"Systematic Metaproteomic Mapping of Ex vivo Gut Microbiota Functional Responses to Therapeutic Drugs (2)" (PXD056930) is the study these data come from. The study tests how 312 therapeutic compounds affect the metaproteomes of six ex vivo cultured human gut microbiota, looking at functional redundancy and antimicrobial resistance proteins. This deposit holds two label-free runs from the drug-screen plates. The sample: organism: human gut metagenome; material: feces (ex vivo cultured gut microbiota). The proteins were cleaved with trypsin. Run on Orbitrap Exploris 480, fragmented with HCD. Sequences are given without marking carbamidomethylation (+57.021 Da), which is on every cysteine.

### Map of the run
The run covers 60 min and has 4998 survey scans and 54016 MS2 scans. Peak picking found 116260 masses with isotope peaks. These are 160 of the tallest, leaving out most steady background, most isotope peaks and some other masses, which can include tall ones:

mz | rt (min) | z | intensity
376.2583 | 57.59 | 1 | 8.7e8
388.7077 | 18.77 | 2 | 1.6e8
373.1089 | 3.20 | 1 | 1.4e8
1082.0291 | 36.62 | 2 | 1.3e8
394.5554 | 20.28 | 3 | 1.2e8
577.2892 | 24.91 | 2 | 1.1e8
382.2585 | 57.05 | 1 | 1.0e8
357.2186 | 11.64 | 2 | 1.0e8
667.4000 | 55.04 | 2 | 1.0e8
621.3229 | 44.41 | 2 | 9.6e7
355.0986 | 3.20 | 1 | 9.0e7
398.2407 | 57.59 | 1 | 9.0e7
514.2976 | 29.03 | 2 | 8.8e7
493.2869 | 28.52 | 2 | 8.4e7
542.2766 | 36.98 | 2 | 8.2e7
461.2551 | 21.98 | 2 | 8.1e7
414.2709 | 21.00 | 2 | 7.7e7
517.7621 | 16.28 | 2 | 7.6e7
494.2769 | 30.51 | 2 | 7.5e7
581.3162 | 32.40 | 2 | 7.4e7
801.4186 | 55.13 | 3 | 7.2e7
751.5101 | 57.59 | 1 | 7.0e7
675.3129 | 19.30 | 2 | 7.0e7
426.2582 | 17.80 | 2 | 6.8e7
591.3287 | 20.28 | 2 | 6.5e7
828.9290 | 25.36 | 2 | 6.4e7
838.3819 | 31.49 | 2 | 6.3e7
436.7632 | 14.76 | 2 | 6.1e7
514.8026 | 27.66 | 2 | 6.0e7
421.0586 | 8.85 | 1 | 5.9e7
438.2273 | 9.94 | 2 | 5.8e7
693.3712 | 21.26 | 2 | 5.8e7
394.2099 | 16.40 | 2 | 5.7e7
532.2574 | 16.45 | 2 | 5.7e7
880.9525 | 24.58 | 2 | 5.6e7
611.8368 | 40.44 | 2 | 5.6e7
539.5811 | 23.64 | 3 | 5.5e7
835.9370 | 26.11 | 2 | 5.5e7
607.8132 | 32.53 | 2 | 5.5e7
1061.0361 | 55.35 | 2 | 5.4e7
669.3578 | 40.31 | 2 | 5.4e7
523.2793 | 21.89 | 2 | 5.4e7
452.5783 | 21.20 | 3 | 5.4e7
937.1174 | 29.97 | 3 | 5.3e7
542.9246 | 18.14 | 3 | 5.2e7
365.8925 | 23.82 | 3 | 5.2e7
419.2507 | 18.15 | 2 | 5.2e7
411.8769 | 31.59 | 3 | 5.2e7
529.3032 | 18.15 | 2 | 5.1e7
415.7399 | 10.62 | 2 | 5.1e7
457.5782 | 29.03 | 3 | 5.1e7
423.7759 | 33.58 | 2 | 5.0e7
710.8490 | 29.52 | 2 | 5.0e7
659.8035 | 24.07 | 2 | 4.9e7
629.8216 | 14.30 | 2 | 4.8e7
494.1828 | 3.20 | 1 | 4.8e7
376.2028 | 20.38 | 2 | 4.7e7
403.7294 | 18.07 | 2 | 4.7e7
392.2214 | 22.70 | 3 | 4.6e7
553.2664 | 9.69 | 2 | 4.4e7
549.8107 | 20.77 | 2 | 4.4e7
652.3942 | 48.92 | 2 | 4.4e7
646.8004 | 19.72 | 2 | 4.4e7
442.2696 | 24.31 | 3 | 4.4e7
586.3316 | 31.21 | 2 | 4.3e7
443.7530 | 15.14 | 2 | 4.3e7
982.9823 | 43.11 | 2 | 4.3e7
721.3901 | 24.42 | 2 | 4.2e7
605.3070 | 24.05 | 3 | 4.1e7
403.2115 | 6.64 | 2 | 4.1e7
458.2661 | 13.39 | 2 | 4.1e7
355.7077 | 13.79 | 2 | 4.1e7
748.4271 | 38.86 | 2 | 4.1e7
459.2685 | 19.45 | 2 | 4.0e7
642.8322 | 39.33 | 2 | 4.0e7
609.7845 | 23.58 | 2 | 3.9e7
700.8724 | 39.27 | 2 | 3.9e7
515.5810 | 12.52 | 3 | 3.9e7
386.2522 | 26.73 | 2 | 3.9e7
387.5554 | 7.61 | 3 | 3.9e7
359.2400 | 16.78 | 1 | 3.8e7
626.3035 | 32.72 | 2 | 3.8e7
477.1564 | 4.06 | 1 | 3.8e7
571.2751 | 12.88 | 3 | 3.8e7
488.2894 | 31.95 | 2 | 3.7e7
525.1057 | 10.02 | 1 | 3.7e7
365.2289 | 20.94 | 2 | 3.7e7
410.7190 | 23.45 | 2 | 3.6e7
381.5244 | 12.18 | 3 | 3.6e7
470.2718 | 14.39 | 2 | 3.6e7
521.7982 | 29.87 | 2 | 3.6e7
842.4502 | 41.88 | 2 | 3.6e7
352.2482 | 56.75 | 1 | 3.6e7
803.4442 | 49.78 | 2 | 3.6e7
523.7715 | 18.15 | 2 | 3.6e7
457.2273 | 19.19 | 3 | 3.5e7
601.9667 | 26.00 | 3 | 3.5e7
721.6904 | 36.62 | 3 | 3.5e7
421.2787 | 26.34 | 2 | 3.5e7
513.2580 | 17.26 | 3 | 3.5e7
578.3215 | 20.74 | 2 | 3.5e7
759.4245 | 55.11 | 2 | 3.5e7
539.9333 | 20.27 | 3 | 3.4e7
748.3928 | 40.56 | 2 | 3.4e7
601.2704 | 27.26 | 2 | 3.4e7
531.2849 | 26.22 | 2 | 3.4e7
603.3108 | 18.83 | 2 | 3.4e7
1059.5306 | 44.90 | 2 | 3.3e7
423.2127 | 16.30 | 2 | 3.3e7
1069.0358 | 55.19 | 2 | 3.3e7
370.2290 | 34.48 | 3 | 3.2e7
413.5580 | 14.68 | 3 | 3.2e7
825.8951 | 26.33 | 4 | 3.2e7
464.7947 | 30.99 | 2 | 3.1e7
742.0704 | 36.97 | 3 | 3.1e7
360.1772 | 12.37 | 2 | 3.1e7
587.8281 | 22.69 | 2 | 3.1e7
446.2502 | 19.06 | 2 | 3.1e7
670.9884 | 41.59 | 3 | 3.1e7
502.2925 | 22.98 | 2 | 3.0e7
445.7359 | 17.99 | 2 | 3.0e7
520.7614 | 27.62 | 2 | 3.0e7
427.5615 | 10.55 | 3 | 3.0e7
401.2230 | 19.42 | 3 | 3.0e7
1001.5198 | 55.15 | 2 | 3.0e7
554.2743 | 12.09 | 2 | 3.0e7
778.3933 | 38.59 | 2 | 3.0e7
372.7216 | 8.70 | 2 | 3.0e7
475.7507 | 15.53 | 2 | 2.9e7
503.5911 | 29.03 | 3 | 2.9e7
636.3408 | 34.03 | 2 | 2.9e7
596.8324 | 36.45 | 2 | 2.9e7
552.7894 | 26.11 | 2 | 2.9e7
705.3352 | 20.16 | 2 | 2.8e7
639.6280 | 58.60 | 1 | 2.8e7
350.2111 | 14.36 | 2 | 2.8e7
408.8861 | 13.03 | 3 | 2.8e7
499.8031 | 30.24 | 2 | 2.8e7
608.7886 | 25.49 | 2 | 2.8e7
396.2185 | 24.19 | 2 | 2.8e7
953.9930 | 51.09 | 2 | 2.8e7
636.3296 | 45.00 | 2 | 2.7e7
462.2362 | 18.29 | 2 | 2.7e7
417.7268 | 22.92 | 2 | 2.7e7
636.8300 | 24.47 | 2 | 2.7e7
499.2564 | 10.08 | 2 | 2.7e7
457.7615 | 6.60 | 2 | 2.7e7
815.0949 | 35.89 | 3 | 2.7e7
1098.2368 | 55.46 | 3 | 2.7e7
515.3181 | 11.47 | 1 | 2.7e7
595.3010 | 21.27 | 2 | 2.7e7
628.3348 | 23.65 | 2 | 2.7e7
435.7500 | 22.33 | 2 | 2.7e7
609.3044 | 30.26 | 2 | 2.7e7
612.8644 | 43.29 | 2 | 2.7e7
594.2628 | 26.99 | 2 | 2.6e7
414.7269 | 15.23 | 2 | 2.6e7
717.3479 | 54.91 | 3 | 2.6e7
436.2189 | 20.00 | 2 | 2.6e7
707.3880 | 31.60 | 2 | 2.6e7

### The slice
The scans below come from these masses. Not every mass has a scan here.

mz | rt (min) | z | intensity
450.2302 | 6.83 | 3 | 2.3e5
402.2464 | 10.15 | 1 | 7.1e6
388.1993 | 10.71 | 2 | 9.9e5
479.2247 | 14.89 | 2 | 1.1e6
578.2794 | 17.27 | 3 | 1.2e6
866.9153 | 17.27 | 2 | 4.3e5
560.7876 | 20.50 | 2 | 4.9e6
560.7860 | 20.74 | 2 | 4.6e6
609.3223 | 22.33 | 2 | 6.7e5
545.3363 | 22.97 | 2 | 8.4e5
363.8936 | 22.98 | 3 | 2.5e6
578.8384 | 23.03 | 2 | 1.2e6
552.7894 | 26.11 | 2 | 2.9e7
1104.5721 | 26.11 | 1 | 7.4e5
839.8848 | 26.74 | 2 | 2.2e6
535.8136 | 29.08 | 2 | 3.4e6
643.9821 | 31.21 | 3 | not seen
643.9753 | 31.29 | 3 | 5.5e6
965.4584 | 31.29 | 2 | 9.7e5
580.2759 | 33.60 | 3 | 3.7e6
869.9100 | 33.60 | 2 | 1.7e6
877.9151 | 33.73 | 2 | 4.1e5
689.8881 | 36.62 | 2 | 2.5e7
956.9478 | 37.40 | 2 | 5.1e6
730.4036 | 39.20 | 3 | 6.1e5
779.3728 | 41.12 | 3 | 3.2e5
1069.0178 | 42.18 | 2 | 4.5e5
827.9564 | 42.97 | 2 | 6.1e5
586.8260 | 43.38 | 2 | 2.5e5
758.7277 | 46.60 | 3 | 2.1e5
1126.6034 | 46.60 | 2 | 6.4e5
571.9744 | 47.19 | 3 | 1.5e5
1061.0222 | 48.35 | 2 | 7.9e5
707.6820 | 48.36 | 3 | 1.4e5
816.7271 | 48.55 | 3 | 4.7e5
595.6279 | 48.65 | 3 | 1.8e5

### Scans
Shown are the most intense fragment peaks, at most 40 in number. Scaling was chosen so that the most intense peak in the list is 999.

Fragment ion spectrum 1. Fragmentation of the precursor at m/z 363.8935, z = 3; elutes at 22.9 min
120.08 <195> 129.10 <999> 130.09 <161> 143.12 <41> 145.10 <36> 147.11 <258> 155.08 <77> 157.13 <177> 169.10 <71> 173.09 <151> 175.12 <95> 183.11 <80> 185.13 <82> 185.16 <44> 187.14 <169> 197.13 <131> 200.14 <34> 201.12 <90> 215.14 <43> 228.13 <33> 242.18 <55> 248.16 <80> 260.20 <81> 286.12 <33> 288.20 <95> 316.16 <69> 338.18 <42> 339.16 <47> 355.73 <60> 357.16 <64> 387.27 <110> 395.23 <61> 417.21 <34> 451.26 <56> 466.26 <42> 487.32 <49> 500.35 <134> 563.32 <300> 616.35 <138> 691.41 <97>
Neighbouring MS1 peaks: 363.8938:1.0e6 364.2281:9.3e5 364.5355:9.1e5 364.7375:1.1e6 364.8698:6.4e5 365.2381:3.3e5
Fragment matches: {"y(1)": 147.11, "y(2)": 248.16, "y(3)": 395.23, "y(4)": 466.26, "y(5)": 563.32, "y(6)": 691.41, "b(2)": 185.13, "y(1)-H2O": 129.10, "y(1)-NH3": 130.09, "a(2)": 157.13, "PAF internal": 316.16, "PAFT internal": 417.21, "immonium F": 120.08}
Suggested sequence: LATLKPAFTK, almost certain, 99%

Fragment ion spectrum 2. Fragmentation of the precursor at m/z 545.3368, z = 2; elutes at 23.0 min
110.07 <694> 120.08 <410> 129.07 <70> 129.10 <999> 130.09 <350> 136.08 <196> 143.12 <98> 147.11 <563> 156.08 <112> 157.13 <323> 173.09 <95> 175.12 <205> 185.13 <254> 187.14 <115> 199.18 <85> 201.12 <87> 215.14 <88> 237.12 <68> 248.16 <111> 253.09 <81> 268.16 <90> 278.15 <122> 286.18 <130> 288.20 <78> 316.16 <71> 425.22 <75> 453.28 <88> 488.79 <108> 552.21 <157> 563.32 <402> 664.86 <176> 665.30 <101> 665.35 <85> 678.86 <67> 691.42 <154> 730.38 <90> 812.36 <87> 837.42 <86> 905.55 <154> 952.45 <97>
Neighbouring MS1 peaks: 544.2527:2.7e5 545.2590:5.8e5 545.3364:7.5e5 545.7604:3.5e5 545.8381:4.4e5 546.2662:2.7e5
Same neutral mass as scan 1, at another charge and at about the same time. The peaks in common include scan 1's b(2), y(1), y(2), y(5) and y(6).
Fragment matches: {"y(1)": 147.11, "y(2)": 248.16, "y(5)": 563.32, "y(6)": 691.42, "y(8)": 905.55, "y(8)²⁺": 453.28, "y(9)²⁺": 488.79, "b(2)": 185.13, "b(3)": 286.18, "y(1)-H2O": 129.10, "y(1)-NH3": 130.09, "b(3)-H2O": 268.16, "a(2)": 157.13, "AT internal": 173.09, "TL-CO internal": 187.14, "TL internal": 215.14, "PAF internal": 316.16, "immonium F": 120.08}
Suggested sequence: LATLKPAFTK, almost certain, 99%

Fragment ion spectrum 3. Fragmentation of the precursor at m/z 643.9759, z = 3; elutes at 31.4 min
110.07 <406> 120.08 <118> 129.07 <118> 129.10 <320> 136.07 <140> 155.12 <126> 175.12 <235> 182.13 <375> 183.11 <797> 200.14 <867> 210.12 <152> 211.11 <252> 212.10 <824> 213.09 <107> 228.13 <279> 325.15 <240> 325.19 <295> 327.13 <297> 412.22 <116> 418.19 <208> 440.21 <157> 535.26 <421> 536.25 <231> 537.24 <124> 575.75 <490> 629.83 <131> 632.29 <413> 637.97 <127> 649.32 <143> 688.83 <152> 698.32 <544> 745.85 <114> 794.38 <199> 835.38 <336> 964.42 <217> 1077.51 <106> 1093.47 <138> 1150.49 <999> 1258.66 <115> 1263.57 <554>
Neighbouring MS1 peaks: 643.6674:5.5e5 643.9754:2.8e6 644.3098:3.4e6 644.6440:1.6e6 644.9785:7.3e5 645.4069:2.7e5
Fragment matches: {"y(1)": 175.12, "y(4)": 535.26, "y(5)": 698.32, "y(6)": 835.38, "y(6)²⁺": 418.19, "y(7)": 964.42, "y(8)": 1093.47, "y(9)": 1150.49, "y(9)²⁺": 575.75, "y(10)": 1263.57, "y(10)²⁺": 632.29, "y(11)²⁺": 688.83, "y(12)²⁺": 745.85, "y(13)²⁺": 794.38, "b(2)": 228.13, "b(4)": 440.21, "b(2)-H2O": 210.12, "b(2)-NH3": 211.11, "b(3)-H2O": 325.15, "b(6)-H2O": 649.32, "b(10)-H2O": 1077.51, "a(2)": 200.14, "a(4)": 412.22, "p-H2O³⁺": 637.97, "PN internal": 212.10, "DP internal": 213.09, "PNI internal": 325.19, "DPN internal": 327.13, "immonium H": 110.07, "immonium Y": 136.07}
Suggested sequence: QVDPNIIGEEHYSICR, almost certain, 99%

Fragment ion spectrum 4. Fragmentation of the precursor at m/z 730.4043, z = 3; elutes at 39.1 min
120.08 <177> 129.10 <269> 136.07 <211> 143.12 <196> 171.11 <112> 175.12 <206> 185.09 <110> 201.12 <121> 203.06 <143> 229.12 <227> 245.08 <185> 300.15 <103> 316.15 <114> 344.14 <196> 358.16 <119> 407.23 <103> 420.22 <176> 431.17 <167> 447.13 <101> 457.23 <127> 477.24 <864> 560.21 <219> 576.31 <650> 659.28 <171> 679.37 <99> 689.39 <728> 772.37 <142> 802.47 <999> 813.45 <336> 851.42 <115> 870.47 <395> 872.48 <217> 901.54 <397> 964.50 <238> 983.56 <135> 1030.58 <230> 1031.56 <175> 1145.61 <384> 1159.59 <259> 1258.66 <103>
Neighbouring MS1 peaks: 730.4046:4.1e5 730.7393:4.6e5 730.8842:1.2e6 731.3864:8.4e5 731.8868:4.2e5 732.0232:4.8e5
Fragment matches: {"y(1)": 175.12, "y(8)": 813.45, "y(8)²⁺": 407.23, "y(9)": 870.47, "y(10)": 983.56, "b(2)": 171.11, "b(9)": 851.42, "b(10)": 964.50, "a(2)": 143.12}
Suggested sequence: GIDPKPGDALIEIGPGQAALTR, highly likely, 90%
Further peaks fit a co-eluting peptide: SDIDEIVLVGGSTR, charge 2, m/z 730.88; its peaks: b(2) 203.06, b(3) 316.15, y(4) 420.22, b(4) 431.17, y(5) 477.24, y(6) 576.31, y(7) 689.39, b(7) 772.37, y(9) 901.54, y(10) 1030.58, y(11) 1145.61

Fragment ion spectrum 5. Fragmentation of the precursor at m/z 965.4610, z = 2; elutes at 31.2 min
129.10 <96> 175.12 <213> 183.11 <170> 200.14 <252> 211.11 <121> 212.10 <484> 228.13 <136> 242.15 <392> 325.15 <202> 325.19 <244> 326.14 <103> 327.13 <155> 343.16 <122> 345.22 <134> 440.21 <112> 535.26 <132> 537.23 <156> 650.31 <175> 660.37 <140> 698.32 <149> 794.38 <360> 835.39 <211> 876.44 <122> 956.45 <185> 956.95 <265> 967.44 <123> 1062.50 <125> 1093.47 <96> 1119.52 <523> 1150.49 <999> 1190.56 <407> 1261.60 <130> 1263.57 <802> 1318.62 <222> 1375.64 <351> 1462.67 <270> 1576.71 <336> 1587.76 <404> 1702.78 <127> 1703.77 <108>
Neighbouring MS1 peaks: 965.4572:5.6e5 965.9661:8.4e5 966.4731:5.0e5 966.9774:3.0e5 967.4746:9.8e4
The same neutral mass as scan 3, at another charge and at about the same time. The peaks in common include scan 3's y(1), y(4), y(5), y(6), y(8), y(9), y(10) and y(13)²⁺.
Fragment matches: {"y(1)": 175.12, "y(4)": 535.26, "y(5)": 698.32, "y(6)": 835.39, "y(8)": 1093.47, "y(9)": 1150.49, "y(10)": 1263.57, "y(13)": 1587.76, "y(13)²⁺": 794.38, "y(14)": 1702.78, "b(2)": 228.13, "b(3)": 343.16, "b(4)": 440.21, "b(2)-NH3": 211.11, "b(3)-H2O": 325.15, "b(3)-NH3": 326.14, "b(5)-NH3": 537.23, "b(6)-NH3": 650.31, "a(2)": 200.14, "p-H2O²⁺": 956.45, "p-NH3²⁺": 956.95, "PN internal": 212.10, "PNI internal": 325.19, "DPN internal": 327.13}
Suggested sequence: QVDPNIIGEEHYSICR, almost certain, 99%

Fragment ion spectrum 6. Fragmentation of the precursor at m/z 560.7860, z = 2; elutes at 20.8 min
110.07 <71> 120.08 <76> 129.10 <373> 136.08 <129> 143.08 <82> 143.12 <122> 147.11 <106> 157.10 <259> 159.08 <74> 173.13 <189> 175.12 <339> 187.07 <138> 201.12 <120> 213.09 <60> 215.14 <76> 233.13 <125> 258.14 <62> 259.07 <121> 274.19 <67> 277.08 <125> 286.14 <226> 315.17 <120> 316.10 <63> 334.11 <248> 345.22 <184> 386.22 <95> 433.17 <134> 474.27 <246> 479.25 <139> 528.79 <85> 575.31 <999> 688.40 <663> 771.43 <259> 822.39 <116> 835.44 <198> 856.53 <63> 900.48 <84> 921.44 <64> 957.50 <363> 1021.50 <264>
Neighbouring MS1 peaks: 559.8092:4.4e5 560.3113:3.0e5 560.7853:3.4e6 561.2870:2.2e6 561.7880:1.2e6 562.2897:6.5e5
Fragment matches: {"y(1)": 175.12, "y(2)": 274.19, "y(3)": 345.22, "y(4)": 474.27, "y(5)": 575.31, "y(6)": 688.40, "y(7)": 835.44, "y(9)": 1021.50, "b(2)": 157.10, "b(3)": 286.14, "b(4)": 433.17, "y(7)-CH4SO": 771.43, "y(8)-CH4SO": 900.48, "y(9)-CH4SO": 957.50, "a(2)": 129.10, "a(3)": 258.14, "p-CH4SO²⁺": 528.79, "GE-CO internal": 159.08, "GE internal": 187.07, "IT internal": 215.14, "EM(ox)-H2O internal": 259.07, "EM(ox) internal": 277.08, "GEM(ox)-H2O internal": 316.10, "GEM(ox) internal": 334.11}
Suggested sequence: VGEM(ox)ITEAVR, almost certain, 99%

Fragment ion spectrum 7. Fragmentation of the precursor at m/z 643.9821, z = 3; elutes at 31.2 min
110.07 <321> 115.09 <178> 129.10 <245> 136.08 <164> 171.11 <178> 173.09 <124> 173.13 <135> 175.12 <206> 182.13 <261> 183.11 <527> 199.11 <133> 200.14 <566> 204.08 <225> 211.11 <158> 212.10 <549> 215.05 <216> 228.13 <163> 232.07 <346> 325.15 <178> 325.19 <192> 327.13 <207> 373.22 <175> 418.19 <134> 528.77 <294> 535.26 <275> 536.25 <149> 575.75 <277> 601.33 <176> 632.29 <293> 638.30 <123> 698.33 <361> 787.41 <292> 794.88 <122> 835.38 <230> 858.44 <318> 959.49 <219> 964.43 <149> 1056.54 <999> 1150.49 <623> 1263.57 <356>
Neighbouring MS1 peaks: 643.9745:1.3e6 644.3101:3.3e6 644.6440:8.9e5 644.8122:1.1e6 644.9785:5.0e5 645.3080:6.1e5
Same neutral mass as scan 5, in a different charge state and at about the same time. Shared peaks include that scan's b(2), y(1), y(4), y(5), y(6), y(9) and y(10).
Fragment matches: {"y(1)": 175.12, "y(4)": 535.26, "y(5)": 698.33, "y(6)": 835.38, "y(6)²⁺": 418.19, "y(7)": 964.43, "y(9)": 1150.49, "y(9)²⁺": 575.75, "y(10)": 1263.57, "y(10)²⁺": 632.29, "b(2)": 228.13, "b(2)-NH3": 211.11, "b(3)-H2O": 325.15, "a(2)": 200.14, "p-NH3³⁺": 638.30, "IG internal": 171.11, "PN internal": 212.10, "PNI internal": 325.19, "DPN internal": 327.13, "immonium H": 110.07, "immonium Y": 136.08}
Suggested sequence: QVDPNIIGEEHYSICR, highly likely, 90%

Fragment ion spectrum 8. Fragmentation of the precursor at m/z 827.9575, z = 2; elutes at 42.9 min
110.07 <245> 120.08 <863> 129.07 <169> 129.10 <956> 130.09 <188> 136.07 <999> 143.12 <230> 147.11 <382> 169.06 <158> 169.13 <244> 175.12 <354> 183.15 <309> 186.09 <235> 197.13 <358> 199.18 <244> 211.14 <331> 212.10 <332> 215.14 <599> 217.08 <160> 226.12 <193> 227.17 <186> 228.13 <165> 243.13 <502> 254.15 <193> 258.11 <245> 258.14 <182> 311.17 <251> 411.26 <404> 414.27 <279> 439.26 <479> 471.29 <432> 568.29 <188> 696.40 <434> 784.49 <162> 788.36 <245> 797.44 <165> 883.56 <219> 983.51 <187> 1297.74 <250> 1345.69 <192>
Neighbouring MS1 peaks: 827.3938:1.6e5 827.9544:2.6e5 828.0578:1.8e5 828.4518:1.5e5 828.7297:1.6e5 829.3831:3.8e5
Fragment matches: {"y(1)": 147.11, "y(4)": 471.29, "y(6)": 696.40, "y(7)": 797.44, "y(8)": 983.51, "y(12)": 1345.69, "b(2)": 211.14, "y(1)-H2O": 129.10, "y(1)-NH3": 130.09, "a(2)": 183.15, "PVG internal": 254.15, "immonium F": 120.08}
Suggested sequence: LPVGSAFWTPQPNLK, highly likely, 90%

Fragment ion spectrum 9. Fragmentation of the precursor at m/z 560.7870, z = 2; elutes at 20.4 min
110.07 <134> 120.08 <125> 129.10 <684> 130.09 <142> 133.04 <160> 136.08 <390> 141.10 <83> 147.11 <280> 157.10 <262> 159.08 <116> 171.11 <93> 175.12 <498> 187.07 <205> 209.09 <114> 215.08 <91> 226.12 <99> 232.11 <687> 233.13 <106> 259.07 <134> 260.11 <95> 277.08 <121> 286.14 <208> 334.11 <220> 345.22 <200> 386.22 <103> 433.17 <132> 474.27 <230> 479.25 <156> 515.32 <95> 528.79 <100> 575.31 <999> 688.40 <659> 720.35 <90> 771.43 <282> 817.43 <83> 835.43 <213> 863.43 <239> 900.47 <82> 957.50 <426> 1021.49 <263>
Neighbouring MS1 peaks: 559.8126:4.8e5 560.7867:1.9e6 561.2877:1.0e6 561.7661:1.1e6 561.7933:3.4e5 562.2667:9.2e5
Same precursor as scan 6 and at about the same time. The peaks in common include scan 6's b(4), y(1), y(3), y(4), y(5), y(6), y(7) and y(9).
Fragment matches: {"y(1)": 175.12, "y(3)": 345.22, "y(4)": 474.27, "y(5)": 575.31, "y(6)": 688.40, "y(7)": 835.43, "y(9)": 1021.49, "b(2)": 157.10, "b(3)": 286.14, "b(4)": 433.17, "y(7)-CH4SO": 771.43, "y(8)-CH4SO": 900.47, "y(9)-CH4SO": 957.50, "a(2)": 129.10, "p-CH4SO²⁺": 528.79, "GE-CO internal": 159.08, "AV internal": 171.11, "GE internal": 187.07, "EM(ox)-H2O internal": 259.07, "EM(ox) internal": 277.08, "GEM(ox) internal": 334.11}
Suggested sequence: VGEM(ox)ITEAVR, almost certain, 99%

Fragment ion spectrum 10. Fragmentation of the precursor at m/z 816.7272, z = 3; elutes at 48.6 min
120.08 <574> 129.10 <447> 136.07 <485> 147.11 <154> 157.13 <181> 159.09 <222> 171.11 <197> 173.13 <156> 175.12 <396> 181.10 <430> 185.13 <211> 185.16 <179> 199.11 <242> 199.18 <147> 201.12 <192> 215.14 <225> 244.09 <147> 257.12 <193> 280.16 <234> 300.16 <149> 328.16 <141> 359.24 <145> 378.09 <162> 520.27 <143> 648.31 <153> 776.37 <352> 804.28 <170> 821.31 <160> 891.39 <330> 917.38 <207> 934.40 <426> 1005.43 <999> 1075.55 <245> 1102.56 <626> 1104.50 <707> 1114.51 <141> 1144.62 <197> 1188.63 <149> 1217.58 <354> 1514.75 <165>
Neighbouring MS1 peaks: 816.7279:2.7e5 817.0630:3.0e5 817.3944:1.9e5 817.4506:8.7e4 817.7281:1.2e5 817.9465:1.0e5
Fragment matches: {"y(1)": 175.12, "y(3)": 359.24, "y(5)": 648.31, "y(6)": 776.37, "y(7)": 891.39, "y(8)": 1005.43, "y(9)": 1104.50, "y(10)": 1217.58, "y(13)": 1514.75, "b(3)": 257.12, "b(4)": 328.16, "b(9)": 934.40, "b(9)-NH3": 917.38, "AL-CO internal": 157.13, "PT-CO internal": 171.11, "TV-CO internal": 173.13, "PT-H2O internal": 181.10, "AL internal": 185.13, "PT internal": 199.11, "TV internal": 201.12, "DQ internal": 244.09, "immonium F": 120.08}
Suggested sequence: AANACDFALPTVLVNDQCEALR, almost certain, 99%

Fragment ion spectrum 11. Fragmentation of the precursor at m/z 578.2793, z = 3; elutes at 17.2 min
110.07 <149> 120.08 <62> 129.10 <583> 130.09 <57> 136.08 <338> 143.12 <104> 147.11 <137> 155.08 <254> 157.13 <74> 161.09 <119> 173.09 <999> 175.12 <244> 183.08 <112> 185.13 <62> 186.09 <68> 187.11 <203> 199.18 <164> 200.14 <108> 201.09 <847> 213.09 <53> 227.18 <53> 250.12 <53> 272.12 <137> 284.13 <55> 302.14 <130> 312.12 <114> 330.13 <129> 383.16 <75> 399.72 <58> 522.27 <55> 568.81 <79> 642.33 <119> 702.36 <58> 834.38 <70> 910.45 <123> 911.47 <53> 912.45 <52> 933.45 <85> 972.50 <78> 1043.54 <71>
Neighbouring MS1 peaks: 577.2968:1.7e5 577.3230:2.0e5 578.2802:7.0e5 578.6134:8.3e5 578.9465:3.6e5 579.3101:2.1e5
Fragment matches: {"y(2)": 161.09, "y(8)": 834.38, "y(9)": 933.45, "b(2)": 201.09, "b(3)": 330.13, "y(3)-H2O": 272.12, "y(10)-H2O": 1043.54, "y(10)-H2O²⁺": 522.27, "b(2)-H2O": 183.08, "b(3)-H2O": 312.12, "b(4)-H2O": 383.16, "a(2)": 173.09, "a(3)": 302.14, "AK internal": 200.14}
Suggested sequence: AEEAEAAKVEDKTAEAA, highly likely, 90%

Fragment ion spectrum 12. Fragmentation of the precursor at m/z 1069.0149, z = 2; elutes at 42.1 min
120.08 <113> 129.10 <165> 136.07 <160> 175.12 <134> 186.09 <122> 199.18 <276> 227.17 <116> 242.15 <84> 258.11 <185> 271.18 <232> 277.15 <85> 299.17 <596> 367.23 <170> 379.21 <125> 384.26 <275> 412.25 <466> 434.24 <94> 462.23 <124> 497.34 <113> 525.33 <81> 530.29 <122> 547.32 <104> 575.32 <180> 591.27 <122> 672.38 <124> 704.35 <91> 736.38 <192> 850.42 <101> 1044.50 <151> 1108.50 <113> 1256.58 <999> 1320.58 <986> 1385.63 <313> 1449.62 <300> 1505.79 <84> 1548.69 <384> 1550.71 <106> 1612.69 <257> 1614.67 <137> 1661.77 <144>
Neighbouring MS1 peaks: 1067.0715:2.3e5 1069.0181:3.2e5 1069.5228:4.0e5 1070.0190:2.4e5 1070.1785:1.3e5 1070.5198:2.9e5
Fragment matches: {"y(1)": 175.12, "y(3)": 379.21, "y(6)": 736.38, "y(7)": 850.42, "y(9)": 1108.50, "y(11)": 1320.58, "y(12)": 1449.62, "y(13)": 1612.69, "b(2)": 227.17, "b(5)": 412.25, "b(6)": 525.33, "y(6)-CH4SO": 672.38, "y(9)-CH4SO": 1044.50, "y(11)-CH4SO": 1256.58, "y(12)-CH4SO": 1385.63, "y(13)-CH4SO": 1548.69, "y(14)-CH4SO": 1661.77, "a(2)": 199.18, "a(5)": 384.26, "a(6)": 497.34, "GGA internal": 186.09, "GAL internal": 242.15, "IGGA internal": 299.17, "immonium F": 120.08, "immonium Y": 136.07}
Suggested sequence: LIGGALYEPDEENPM(ox)LGFR, almost certain, 99%

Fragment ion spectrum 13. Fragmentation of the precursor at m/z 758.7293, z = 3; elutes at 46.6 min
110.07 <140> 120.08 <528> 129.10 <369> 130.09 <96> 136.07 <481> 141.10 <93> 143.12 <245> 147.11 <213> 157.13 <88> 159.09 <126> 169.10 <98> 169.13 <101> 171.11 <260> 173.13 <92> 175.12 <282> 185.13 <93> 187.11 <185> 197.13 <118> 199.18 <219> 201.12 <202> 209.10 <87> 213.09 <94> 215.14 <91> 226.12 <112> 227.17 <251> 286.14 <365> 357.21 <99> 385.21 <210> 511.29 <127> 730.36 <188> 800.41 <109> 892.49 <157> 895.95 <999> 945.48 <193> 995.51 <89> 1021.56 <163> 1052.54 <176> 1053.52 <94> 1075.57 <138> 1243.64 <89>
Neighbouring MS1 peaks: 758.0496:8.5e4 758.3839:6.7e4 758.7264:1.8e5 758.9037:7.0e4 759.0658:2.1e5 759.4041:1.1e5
Fragment matches: {"y(1)": 175.12, "y(17)²⁺": 895.95, "y(18)²⁺": 945.48, "y(20)²⁺": 1052.54, "b(2)": 171.11, "b(3)": 286.14, "b(4)": 385.21, "a(2)": 143.12, "a(4)": 357.21, "PA-CO internal": 141.10, "PA internal": 169.10, "VP-CO internal": 169.13, "VP internal": 197.13, "IL-CO internal": 199.18, "IL internal": 227.17, "immonium F": 120.08}
Suggested sequence: GLDVVPAAQGTPAPETAFILER + a sodium ion in place of a proton (+21.982 Da) (site open), about even, 40%; alternatively anything else, about even, 60%

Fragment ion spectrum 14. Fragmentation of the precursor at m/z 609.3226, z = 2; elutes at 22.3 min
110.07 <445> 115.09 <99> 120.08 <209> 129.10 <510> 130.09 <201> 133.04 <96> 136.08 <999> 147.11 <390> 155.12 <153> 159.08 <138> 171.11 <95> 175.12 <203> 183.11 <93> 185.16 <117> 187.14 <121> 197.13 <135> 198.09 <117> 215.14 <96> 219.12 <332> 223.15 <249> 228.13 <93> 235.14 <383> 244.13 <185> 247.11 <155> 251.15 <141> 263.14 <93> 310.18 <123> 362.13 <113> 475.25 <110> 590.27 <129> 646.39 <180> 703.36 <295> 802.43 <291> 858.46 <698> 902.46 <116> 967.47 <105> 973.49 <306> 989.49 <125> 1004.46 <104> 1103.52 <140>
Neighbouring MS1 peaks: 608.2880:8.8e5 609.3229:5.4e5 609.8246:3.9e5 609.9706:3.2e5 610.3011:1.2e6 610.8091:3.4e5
Fragment matches: {"y(1)": 147.11, "y(5)": 475.25, "y(6)": 590.27, "y(7)": 703.36, "y(8)": 802.43, "b(2)": 159.08, "y(1)-H2O": 129.10, "y(1)-NH3": 130.09, "b(3)-H2O": 198.09}
Suggested sequence: ASGSLVLDEGAAK, almost certain, 99%

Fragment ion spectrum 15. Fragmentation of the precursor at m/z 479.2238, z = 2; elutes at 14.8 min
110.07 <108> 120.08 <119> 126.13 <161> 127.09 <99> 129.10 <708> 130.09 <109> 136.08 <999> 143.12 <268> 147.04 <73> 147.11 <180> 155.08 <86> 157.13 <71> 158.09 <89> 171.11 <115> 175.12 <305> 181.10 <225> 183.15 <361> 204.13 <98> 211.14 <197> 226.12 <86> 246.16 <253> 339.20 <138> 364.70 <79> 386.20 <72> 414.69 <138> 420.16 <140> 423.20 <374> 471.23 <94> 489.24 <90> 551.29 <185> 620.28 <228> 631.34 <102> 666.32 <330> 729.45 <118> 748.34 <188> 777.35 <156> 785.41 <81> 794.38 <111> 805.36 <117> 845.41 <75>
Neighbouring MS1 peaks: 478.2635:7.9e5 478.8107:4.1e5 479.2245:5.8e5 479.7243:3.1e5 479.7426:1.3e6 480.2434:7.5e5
Fragment matches: {"y(1)": 175.12, "y(4)": 551.29, "y(5)": 666.32, "y(6)": 794.38, "y(1)-NH3": 158.09, "y(6)-NH3": 777.35, "immonium Y": 136.08}
Suggested sequence: YQDYVNR, almost certain, 98%

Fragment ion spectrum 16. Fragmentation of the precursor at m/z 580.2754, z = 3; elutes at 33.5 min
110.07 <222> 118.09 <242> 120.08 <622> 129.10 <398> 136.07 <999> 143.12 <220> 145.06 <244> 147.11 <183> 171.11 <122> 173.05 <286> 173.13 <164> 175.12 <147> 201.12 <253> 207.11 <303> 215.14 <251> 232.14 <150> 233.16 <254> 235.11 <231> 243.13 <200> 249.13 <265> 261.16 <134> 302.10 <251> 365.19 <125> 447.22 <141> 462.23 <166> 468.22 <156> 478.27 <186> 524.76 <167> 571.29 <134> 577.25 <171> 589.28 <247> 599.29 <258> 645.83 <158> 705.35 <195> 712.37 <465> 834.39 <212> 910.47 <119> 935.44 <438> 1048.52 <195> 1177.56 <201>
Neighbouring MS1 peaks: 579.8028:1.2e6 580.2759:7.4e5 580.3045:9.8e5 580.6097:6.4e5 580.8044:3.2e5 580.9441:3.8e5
Fragment matches: {"y(1)": 175.12, "y(2)": 232.14, "y(4)": 462.23, "y(5)": 577.25, "y(6)": 705.35, "y(7)": 834.39, "y(8)": 935.44, "y(8)²⁺": 468.22, "y(9)": 1048.52, "y(9)²⁺": 524.76, "y(10)": 1177.56, "y(10)²⁺": 589.28, "y(11)²⁺": 645.83, "b(2)": 173.05, "b(3)": 302.10, "a(2)": 145.06, "IT internal": 215.14, "FI-CO internal": 233.16, "IE internal": 243.13, "FI internal": 261.16, "immonium F": 120.08}
Suggested sequence: N(deam)GEFIEITEKDTEGR, highly likely, 95%

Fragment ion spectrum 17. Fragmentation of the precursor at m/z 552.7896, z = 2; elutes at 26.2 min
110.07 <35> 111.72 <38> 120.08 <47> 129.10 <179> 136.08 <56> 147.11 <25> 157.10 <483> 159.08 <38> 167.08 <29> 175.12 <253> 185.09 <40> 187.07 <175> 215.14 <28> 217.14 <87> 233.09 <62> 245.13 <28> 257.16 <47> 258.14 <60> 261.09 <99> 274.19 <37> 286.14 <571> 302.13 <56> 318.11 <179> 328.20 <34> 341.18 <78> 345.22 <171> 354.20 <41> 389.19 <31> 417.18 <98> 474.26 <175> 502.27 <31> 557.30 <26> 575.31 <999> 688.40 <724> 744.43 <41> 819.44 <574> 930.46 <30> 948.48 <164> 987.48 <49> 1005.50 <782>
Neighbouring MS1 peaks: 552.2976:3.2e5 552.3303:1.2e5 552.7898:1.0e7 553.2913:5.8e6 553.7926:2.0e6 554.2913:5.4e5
Compared with scan 6, the neutral mass is about 15.99 Da lighter. Shared peaks include that scan's b(2), b(3), y(1), y(2), y(3), y(4), y(5) and y(6). Shifted by that mass: that scan's b(4) to 417.18, y(7) to 819.44, y(9) to 1005.50.
Fragment matches: {"y(1)": 175.12, "y(2)": 274.19, "y(3)": 345.22, "y(4)": 474.26, "y(5)": 575.31, "y(6)": 688.40, "y(7)": 819.44, "y(8)": 948.48, "y(9)": 1005.50, "b(2)": 157.10, "b(3)": 286.14, "b(4)": 417.18, "b(9)": 930.46, "y(2)-NH3": 257.16, "y(5)-H2O": 557.30, "y(9)-H2O": 987.48, "a(2)": 129.10, "a(3)": 258.14, "a(4)": 389.19, "GE-CO internal": 159.08, "GE internal": 187.07, "IT internal": 215.14, "MI-CO internal": 217.14, "EM-CO internal": 233.09, "MI internal": 245.13, "EM internal": 261.09, "TEA internal": 302.13, "GEM internal": 318.11}
Suggested sequence: VGEMITEAVR, almost certain, 99%

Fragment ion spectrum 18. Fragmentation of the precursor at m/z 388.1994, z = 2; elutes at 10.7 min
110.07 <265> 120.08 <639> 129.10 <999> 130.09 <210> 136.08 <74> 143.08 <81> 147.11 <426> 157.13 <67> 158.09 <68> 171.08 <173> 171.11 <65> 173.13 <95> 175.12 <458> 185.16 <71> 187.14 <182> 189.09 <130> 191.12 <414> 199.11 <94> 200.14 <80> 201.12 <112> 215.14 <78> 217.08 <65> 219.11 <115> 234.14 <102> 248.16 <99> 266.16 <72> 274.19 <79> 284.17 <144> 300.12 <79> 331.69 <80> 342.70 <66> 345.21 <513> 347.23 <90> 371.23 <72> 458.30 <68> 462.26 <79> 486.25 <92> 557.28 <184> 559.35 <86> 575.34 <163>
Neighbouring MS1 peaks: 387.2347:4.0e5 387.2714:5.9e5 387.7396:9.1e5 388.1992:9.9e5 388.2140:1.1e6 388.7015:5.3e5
Fragment matches: {"y(1)": 147.11, "y(2)": 284.17, "y(4)": 486.25, "y(5)": 557.28, "b(2)": 219.11, "y(1)-H2O": 129.10, "y(1)-NH3": 130.09, "y(2)-H2O": 266.16, "a(2)": 191.12, "immonium H": 110.07, "immonium F": 120.08}
Suggested sequence: AFAAMHK, about even, 55%; alternatively anything else, about even, 45%

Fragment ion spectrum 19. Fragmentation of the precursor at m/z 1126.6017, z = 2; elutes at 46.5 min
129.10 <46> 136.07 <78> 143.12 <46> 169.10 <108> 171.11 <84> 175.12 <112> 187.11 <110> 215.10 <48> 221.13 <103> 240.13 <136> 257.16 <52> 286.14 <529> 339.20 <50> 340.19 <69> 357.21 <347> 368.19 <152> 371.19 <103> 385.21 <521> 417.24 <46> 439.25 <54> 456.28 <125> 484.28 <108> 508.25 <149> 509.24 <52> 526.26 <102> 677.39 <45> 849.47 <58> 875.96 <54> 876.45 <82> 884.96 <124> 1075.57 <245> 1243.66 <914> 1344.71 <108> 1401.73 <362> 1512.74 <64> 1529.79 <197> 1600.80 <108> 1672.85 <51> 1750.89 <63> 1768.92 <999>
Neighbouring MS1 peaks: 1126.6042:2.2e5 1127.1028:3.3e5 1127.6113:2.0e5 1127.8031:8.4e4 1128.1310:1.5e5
Fragment matches: {"y(1)": 175.12, "y(3)": 417.24, "y(5)": 677.39, "y(7)": 849.47, "y(9)": 1075.57, "y(11)": 1243.66, "y(12)": 1344.71, "y(13)": 1401.73, "y(14)": 1529.79, "y(17)": 1768.92, "y(17)²⁺": 884.96, "b(2)": 171.11, "b(3)": 286.14, "b(4)": 385.21, "b(5)": 484.28, "y(17)-H2O": 1750.89, "y(17)-H2O²⁺": 875.96, "y(17)-NH3²⁺": 876.45, "a(2)": 143.12, "a(4)": 357.21, "a(5)": 456.28, "PA internal": 169.10, "DV-CO internal": 187.11, "DV internal": 215.10, "PAA internal": 240.13, "VPAA internal": 339.20, "PAAQ internal": 368.19, "PAAQGT internal": 526.26}
Suggested sequence: GLDVVPAAQGTPAPETAFILER, almost certain, 99%

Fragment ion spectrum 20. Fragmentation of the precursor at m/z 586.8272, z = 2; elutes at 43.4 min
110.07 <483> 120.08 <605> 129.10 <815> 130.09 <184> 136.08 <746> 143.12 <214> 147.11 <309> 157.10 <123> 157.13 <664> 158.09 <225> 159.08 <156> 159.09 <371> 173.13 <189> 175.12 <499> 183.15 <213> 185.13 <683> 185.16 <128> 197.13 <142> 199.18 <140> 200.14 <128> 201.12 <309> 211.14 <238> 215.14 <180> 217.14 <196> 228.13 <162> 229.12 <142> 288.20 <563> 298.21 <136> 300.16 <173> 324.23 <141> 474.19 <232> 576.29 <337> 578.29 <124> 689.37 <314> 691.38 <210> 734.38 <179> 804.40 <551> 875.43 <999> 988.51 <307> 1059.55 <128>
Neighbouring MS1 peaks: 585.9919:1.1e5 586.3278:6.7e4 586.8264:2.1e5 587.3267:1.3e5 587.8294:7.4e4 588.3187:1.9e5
Fragment matches: {"y(1)": 175.12, "y(5)": 576.29, "y(6)": 689.37, "y(7)": 804.40, "y(8)": 875.43, "y(9)": 988.51, "y(10)": 1059.55, "b(2)": 185.13, "b(3)": 298.21, "y(1)-NH3": 158.09, "a(2)": 157.13}
Suggested sequence: LAIADIMQAAR, almost certain, 99%

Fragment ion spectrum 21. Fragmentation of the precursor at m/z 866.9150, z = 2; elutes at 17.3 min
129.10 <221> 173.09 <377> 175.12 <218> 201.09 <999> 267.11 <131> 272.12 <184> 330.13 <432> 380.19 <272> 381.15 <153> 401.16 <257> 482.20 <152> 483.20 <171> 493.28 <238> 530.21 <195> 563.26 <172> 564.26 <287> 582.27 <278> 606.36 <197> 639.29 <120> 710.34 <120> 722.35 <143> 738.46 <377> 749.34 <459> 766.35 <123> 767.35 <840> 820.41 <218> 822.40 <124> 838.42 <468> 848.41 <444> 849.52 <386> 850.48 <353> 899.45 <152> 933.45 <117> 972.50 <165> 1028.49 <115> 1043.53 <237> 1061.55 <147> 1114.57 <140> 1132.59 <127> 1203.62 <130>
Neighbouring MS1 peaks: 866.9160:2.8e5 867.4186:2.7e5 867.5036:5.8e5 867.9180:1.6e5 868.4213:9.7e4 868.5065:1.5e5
Same neutral mass as scan 11, at another charge and at about the same time. Shared peaks include that scan's b(2), b(3) and y(9).
Fragment matches: {"y(9)": 933.45, "y(10)": 1061.55, "y(11)": 1132.59, "y(12)": 1203.62, "b(2)": 201.09, "b(3)": 330.13, "b(4)": 401.16, "b(5)": 530.21, "b(9)": 899.45, "b(10)": 1028.49, "b(14)²⁺": 722.35, "b(16)²⁺": 822.40, "y(3)-H2O": 272.12, "y(10)-H2O": 1043.53, "y(11)-H2O": 1114.57, "b(11)-H2O²⁺": 563.26, "a(2)": 173.09}
Suggested sequence: AEEAEAAKVEDKTAEAA, almost certain, 99%

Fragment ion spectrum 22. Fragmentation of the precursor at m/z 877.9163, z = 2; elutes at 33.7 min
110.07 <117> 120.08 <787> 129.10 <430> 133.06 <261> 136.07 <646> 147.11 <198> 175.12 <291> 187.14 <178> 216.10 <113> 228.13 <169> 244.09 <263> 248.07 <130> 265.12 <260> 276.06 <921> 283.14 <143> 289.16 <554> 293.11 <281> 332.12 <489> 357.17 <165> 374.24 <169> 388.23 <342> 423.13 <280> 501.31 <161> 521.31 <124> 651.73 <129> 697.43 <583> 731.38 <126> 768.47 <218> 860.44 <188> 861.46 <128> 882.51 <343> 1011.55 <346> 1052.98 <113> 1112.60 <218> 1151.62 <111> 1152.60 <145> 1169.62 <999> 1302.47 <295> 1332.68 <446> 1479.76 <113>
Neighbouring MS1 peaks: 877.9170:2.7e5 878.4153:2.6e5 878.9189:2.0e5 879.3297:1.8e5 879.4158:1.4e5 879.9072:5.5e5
Fragment matches: {"y(1)": 175.12, "y(3)": 289.16, "y(4)": 388.23, "y(5)": 501.31, "y(7)": 697.43, "y(8)": 768.47, "y(9)": 882.51, "y(10)": 1011.55, "y(11)": 1112.60, "y(12)": 1169.62, "y(13)": 1332.68, "b(2)": 276.06, "b(3)": 423.13, "y(12)-H2O": 1151.62, "y(12)-NH3": 1152.60, "y(14)-H2O²⁺": 731.38, "a(2)": 248.07, "EN-CO internal": 216.10, "EN internal": 244.09, "immonium F": 120.08, "immonium Y": 136.07}
Suggested sequence: DCFYGTENAPVIVGGR, almost certain, 99%

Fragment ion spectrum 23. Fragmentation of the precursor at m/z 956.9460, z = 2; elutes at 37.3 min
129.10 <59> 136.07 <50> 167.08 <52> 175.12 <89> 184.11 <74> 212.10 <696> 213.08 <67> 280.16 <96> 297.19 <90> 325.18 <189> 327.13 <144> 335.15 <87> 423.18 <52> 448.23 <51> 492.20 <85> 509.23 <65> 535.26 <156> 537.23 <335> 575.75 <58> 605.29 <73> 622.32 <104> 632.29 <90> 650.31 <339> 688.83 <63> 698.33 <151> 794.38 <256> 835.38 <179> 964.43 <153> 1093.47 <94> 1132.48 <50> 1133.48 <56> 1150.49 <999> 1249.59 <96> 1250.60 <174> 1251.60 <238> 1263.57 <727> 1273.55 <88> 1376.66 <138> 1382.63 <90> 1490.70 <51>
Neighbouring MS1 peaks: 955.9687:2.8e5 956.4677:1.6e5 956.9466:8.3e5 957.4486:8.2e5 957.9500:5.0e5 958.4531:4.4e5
Against scan 3, the neutral mass is about 17.03 Da lighter. The peaks in common include scan 3's y(7), y(8), y(9), y(9)²⁺, y(10), y(10)²⁺, y(11)²⁺ and y(13)²⁺. Moved by the same mass: that scan's b(4) to 423.18.
Fragment matches: {"y(1)": 175.12, "y(2)": 335.15, "y(3)": 448.23, "y(4)": 535.26, "y(5)": 698.33, "y(6)": 835.38, "y(7)": 964.43, "y(8)": 1093.47, "y(9)": 1150.49, "y(9)²⁺": 575.75, "y(10)": 1263.57, "y(10)²⁺": 632.29, "y(11)": 1376.66, "y(11)²⁺": 688.83, "y(12)": 1490.70, "y(13)²⁺": 794.38, "b(4)": 423.18, "b(5)": 537.23, "b(6)": 650.31, "y(9)-H2O": 1132.48, "a(5)": 509.23, "a(6)": 622.32, "PN-CO internal": 184.11, "PN internal": 212.10, "PNI internal": 325.18, "DPN internal": 327.13, "immonium Y": 136.07, "y(9)-H2O iso1": 1133.48}
Suggested sequence: (pyro)-QVDPNIIGEEHYSICR, almost certain, 99%

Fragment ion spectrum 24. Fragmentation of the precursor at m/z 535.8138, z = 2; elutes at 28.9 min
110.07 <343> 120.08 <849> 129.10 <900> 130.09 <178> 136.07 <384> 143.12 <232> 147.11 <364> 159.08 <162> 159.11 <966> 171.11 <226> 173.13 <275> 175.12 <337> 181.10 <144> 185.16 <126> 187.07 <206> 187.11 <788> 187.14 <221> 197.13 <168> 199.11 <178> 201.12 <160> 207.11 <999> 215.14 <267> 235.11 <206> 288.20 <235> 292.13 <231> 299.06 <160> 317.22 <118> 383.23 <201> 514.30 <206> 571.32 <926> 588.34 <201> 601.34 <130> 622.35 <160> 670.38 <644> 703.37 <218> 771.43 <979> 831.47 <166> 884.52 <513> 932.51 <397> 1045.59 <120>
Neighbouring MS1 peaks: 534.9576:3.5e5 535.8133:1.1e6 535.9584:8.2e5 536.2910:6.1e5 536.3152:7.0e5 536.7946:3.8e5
Fragment matches: {"y(1)": 175.12, "y(2)": 288.20, "y(4)": 514.30, "y(5)": 571.32, "y(6)": 670.38, "y(7)": 771.43, "y(8)": 884.52, "b(2)": 187.11, "b(4)-H2O": 383.23, "a(2)": 159.11, "TV-CO internal": 173.13, "IT-CO internal": 187.14, "IT-H2O internal": 197.13, "TV internal": 201.12, "IT internal": 215.14}
Suggested sequence: SVITVGPELR, almost certain, 99%

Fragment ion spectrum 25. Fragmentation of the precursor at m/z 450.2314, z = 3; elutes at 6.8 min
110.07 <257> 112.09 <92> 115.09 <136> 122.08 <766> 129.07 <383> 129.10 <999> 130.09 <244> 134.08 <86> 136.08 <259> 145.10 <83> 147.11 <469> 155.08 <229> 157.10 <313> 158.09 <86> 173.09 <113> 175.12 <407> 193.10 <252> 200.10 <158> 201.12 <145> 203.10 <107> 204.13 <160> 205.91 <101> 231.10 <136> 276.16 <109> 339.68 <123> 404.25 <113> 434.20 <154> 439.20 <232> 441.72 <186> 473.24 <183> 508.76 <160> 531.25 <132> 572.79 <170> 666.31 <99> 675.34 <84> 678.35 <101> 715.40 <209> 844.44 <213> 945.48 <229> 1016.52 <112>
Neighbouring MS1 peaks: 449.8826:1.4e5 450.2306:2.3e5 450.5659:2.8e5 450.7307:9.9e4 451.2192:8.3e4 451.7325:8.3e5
Fragment matches: -
Suggested sequence: no confident match

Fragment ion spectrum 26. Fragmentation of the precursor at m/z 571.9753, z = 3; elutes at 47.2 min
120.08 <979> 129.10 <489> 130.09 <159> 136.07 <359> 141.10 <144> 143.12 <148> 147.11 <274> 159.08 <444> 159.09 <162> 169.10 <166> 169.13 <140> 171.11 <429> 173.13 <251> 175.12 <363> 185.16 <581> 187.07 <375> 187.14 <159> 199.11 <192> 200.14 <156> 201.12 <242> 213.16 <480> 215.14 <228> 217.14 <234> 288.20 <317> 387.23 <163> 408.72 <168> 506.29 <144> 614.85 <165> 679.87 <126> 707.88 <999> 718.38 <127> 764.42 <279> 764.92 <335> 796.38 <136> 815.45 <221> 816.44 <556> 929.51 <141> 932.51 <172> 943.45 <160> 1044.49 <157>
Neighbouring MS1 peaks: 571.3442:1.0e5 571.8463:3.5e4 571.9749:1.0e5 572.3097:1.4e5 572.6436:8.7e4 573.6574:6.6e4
Fragment matches: {"y(1)": 175.12, "y(2)": 288.20, "y(6)²⁺": 387.23, "y(10)²⁺": 614.85, "y(12)²⁺": 707.88, "y(13)²⁺": 764.42, "b(2)": 187.07, "a(2)": 159.08, "y(13)²⁺ iso1": 764.92}
Suggested sequence: DALGENILDRVETIR, highly likely, 90%

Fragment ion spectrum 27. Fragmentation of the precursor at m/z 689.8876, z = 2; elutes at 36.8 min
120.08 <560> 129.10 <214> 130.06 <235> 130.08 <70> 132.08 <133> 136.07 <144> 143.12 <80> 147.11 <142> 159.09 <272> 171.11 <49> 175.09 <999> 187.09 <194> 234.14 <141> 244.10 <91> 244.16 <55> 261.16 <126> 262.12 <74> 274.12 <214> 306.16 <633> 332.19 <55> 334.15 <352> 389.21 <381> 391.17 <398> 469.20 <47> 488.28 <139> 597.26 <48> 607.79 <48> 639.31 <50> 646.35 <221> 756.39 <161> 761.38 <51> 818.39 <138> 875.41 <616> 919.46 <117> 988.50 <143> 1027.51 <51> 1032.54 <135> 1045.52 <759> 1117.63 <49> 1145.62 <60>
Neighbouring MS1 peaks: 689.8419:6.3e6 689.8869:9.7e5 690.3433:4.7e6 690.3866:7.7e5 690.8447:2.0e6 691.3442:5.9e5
Fragment matches: -
Suggested sequence: none found
Seems to contain ions of: FWGLGGDGTVGANK, charge 2, m/z 689.84; its peaks: y(1) 147.11, y(2) 261.16, y(3) 332.19, y(4) 389.21, b(3) 391.17, y(5) 488.28, y(7) 646.35, y(8) 761.38, y(11) 988.50

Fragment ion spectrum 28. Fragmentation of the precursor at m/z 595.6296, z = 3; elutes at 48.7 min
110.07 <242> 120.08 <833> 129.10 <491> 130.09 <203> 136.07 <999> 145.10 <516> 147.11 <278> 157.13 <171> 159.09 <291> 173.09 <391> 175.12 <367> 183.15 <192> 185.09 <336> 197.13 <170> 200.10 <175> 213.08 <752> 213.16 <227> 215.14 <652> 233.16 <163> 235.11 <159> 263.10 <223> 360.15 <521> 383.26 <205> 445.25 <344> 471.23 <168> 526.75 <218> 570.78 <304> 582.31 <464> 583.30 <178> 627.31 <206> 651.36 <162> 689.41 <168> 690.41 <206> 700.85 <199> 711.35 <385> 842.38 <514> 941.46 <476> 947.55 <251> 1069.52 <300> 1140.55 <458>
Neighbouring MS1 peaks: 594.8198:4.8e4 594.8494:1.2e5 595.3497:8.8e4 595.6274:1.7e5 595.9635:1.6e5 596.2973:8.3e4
Fragment matches: -
Suggested sequence: no peptide assigned

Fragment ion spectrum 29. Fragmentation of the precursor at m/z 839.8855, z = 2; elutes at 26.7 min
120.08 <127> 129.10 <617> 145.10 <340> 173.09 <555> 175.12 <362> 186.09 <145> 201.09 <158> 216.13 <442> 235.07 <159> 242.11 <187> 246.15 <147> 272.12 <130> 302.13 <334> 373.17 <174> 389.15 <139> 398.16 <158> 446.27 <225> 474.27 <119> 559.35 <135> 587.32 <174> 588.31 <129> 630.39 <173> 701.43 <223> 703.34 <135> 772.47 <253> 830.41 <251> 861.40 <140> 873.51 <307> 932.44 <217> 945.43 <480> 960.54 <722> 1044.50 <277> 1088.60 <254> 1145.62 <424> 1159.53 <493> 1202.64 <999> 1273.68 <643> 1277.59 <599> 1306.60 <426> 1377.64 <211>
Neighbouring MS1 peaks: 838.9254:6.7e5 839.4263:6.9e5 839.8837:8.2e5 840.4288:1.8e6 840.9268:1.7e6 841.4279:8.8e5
Fragment matches: {"y(1)": 175.12, "y(2)": 246.15, "y(5)": 587.32, "y(7)": 830.41, "y(8)": 945.43, "y(9)": 1044.50, "y(10)": 1159.53, "y(11)": 1306.60, "y(12)": 1377.64, "b(2)": 173.09, "b(3)": 302.13, "b(4)": 373.17, "a(2)": 145.10, "AEA internal": 272.12, "immonium F": 120.08}
Suggested sequence: TAEAFDVDQDNINAR, almost certain, 99%
Further peaks fit a co-eluting peptide: ATSM(ox)AGGQSTAAALSLAR, charge 2, m/z 840.43; its peaks: y(4) 446.27, y(5) 559.35, y(6) 630.39, y(7) 701.43, y(8) 772.47, y(9) 873.51, y(10) 960.54, y(11) 1088.60, y(12) 1145.62, y(13) 1202.64, y(14) 1273.68

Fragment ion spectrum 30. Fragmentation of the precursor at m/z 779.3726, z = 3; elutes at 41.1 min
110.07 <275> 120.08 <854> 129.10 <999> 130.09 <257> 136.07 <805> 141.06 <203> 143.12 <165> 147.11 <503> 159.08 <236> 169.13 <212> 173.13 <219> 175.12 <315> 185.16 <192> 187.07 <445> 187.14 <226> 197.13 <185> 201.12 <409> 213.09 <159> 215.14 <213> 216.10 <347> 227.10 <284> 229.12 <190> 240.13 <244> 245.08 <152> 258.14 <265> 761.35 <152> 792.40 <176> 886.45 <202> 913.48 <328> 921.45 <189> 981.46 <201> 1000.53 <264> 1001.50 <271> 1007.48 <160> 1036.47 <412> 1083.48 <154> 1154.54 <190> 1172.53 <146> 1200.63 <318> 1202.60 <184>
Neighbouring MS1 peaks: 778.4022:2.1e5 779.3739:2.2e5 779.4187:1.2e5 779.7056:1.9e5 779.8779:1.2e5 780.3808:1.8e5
Fragment matches: -
Suggested sequence: not identified

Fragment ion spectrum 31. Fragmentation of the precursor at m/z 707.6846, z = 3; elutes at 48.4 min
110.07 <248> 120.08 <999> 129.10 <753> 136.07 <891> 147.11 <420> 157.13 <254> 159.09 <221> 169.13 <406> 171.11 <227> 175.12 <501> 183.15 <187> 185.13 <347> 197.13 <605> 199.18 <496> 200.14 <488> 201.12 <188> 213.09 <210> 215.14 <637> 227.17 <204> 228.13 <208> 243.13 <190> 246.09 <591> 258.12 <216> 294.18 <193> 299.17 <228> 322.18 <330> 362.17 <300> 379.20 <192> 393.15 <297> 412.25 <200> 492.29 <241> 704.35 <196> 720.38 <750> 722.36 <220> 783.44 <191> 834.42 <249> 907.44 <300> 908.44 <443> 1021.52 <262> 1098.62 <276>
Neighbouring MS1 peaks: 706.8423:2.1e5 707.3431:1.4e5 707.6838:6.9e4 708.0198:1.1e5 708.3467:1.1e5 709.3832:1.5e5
Relative to scan 12, the neutral mass is about 15.98 Da lighter. Recurring here: that scan's b(2), b(5), y(1) and y(3). Moved by the same mass: scan 12's y(6) to 720.38, y(7) to 834.42.
Fragment matches: {"y(1)": 175.12, "y(2)": 322.18, "y(3)": 379.20, "y(4)": 492.29, "y(6)": 720.38, "y(7)": 834.42, "b(2)": 227.17, "b(5)": 412.25, "a(2)": 199.18, "IGG internal": 228.13, "IGGA internal": 299.17, "immonium F": 120.08, "immonium Y": 136.07}
Suggested sequence: LIGGALYEPDEENPMLGFR, highly likely, 90%

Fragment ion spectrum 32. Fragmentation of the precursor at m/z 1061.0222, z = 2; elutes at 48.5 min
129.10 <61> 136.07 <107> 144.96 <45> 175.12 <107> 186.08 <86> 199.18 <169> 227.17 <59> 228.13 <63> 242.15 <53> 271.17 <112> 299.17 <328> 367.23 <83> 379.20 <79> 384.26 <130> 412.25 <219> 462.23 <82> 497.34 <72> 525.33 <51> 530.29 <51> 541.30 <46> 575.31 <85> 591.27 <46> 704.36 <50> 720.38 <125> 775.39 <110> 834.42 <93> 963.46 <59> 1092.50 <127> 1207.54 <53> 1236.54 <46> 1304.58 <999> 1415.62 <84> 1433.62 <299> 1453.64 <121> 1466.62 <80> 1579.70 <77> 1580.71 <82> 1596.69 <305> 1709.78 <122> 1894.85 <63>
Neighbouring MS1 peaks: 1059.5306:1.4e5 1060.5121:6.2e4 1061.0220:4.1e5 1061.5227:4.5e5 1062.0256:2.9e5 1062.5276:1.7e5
Same neutral mass as scan 31, at another charge and at about the same time. The peaks in common include scan 31's b(2), b(5), y(1), y(3), y(6) and y(7).
Fragment matches: {"y(1)": 175.12, "y(3)": 379.20, "y(6)": 720.38, "y(7)": 834.42, "y(8)": 963.46, "y(9)": 1092.50, "y(11)": 1304.58, "y(12)": 1433.62, "y(13)": 1596.69, "y(14)": 1709.78, "y(17)": 1894.85, "b(2)": 227.17, "b(5)": 412.25, "b(6)": 525.33, "y(12)-H2O": 1415.62, "a(2)": 199.18, "a(5)": 384.26, "a(6)": 497.34, "GGA internal": 186.08, "IGG internal": 228.13, "GAL internal": 242.15, "IGGA internal": 299.17, "immonium Y": 136.07}
Suggested sequence: LIGGALYEPDEENPMLGFR, almost certain, 99%

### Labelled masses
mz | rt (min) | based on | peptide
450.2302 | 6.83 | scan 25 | unknown
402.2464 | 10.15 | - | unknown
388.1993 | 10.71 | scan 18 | AFAAMHK (uncertain)
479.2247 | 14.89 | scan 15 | YQDYVNR
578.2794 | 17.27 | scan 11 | AEEAEAAKVEDKTAEAA
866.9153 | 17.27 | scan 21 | AEEAEAAKVEDKTAEAA
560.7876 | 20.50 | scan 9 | VGEM(ox)ITEAVR
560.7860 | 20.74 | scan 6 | VGEM(ox)ITEAVR
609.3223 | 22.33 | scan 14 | ASGSLVLDEGAAK
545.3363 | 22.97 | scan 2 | LATLKPAFTK
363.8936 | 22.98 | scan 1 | LATLKPAFTK
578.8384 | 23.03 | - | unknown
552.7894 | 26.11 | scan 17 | VGEMITEAVR
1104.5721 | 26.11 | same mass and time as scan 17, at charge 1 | VGEMITEAVR
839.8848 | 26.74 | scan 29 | TAEAFDVDQDNINAR
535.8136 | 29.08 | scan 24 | SVITVGPELR
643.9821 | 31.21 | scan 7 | QVDPNIIGEEHYSICR
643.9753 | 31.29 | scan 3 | QVDPNIIGEEHYSICR
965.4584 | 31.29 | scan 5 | QVDPNIIGEEHYSICR
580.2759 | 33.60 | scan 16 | N(deam)GEFIEITEKDTEGR
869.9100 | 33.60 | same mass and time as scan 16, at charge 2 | N(deam)GEFIEITEKDTEGR
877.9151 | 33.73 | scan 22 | DCFYGTENAPVIVGGR
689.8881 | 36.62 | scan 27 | unknown
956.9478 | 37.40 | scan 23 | (pyro)-QVDPNIIGEEHYSICR
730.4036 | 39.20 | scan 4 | GIDPKPGDALIEIGPGQAALTR
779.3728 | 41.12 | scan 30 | unknown
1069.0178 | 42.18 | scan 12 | LIGGALYEPDEENPM(ox)LGFR
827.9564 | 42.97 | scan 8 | LPVGSAFWTPQPNLK
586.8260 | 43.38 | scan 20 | LAIADIMQAAR
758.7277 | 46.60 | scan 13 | GLDVVPAAQGTPAPETAFILER with a sodium ion in place of a proton (+21.982 Da); the site is not settled (only a guess)
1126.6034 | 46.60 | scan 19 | GLDVVPAAQGTPAPETAFILER
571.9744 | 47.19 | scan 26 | DALGENILDRVETIR
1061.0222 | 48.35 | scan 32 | LIGGALYEPDEENPMLGFR
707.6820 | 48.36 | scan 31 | LIGGALYEPDEENPMLGFR
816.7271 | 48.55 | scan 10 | AANACDFALPTVLVNDQCEALR
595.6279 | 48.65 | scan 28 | unknown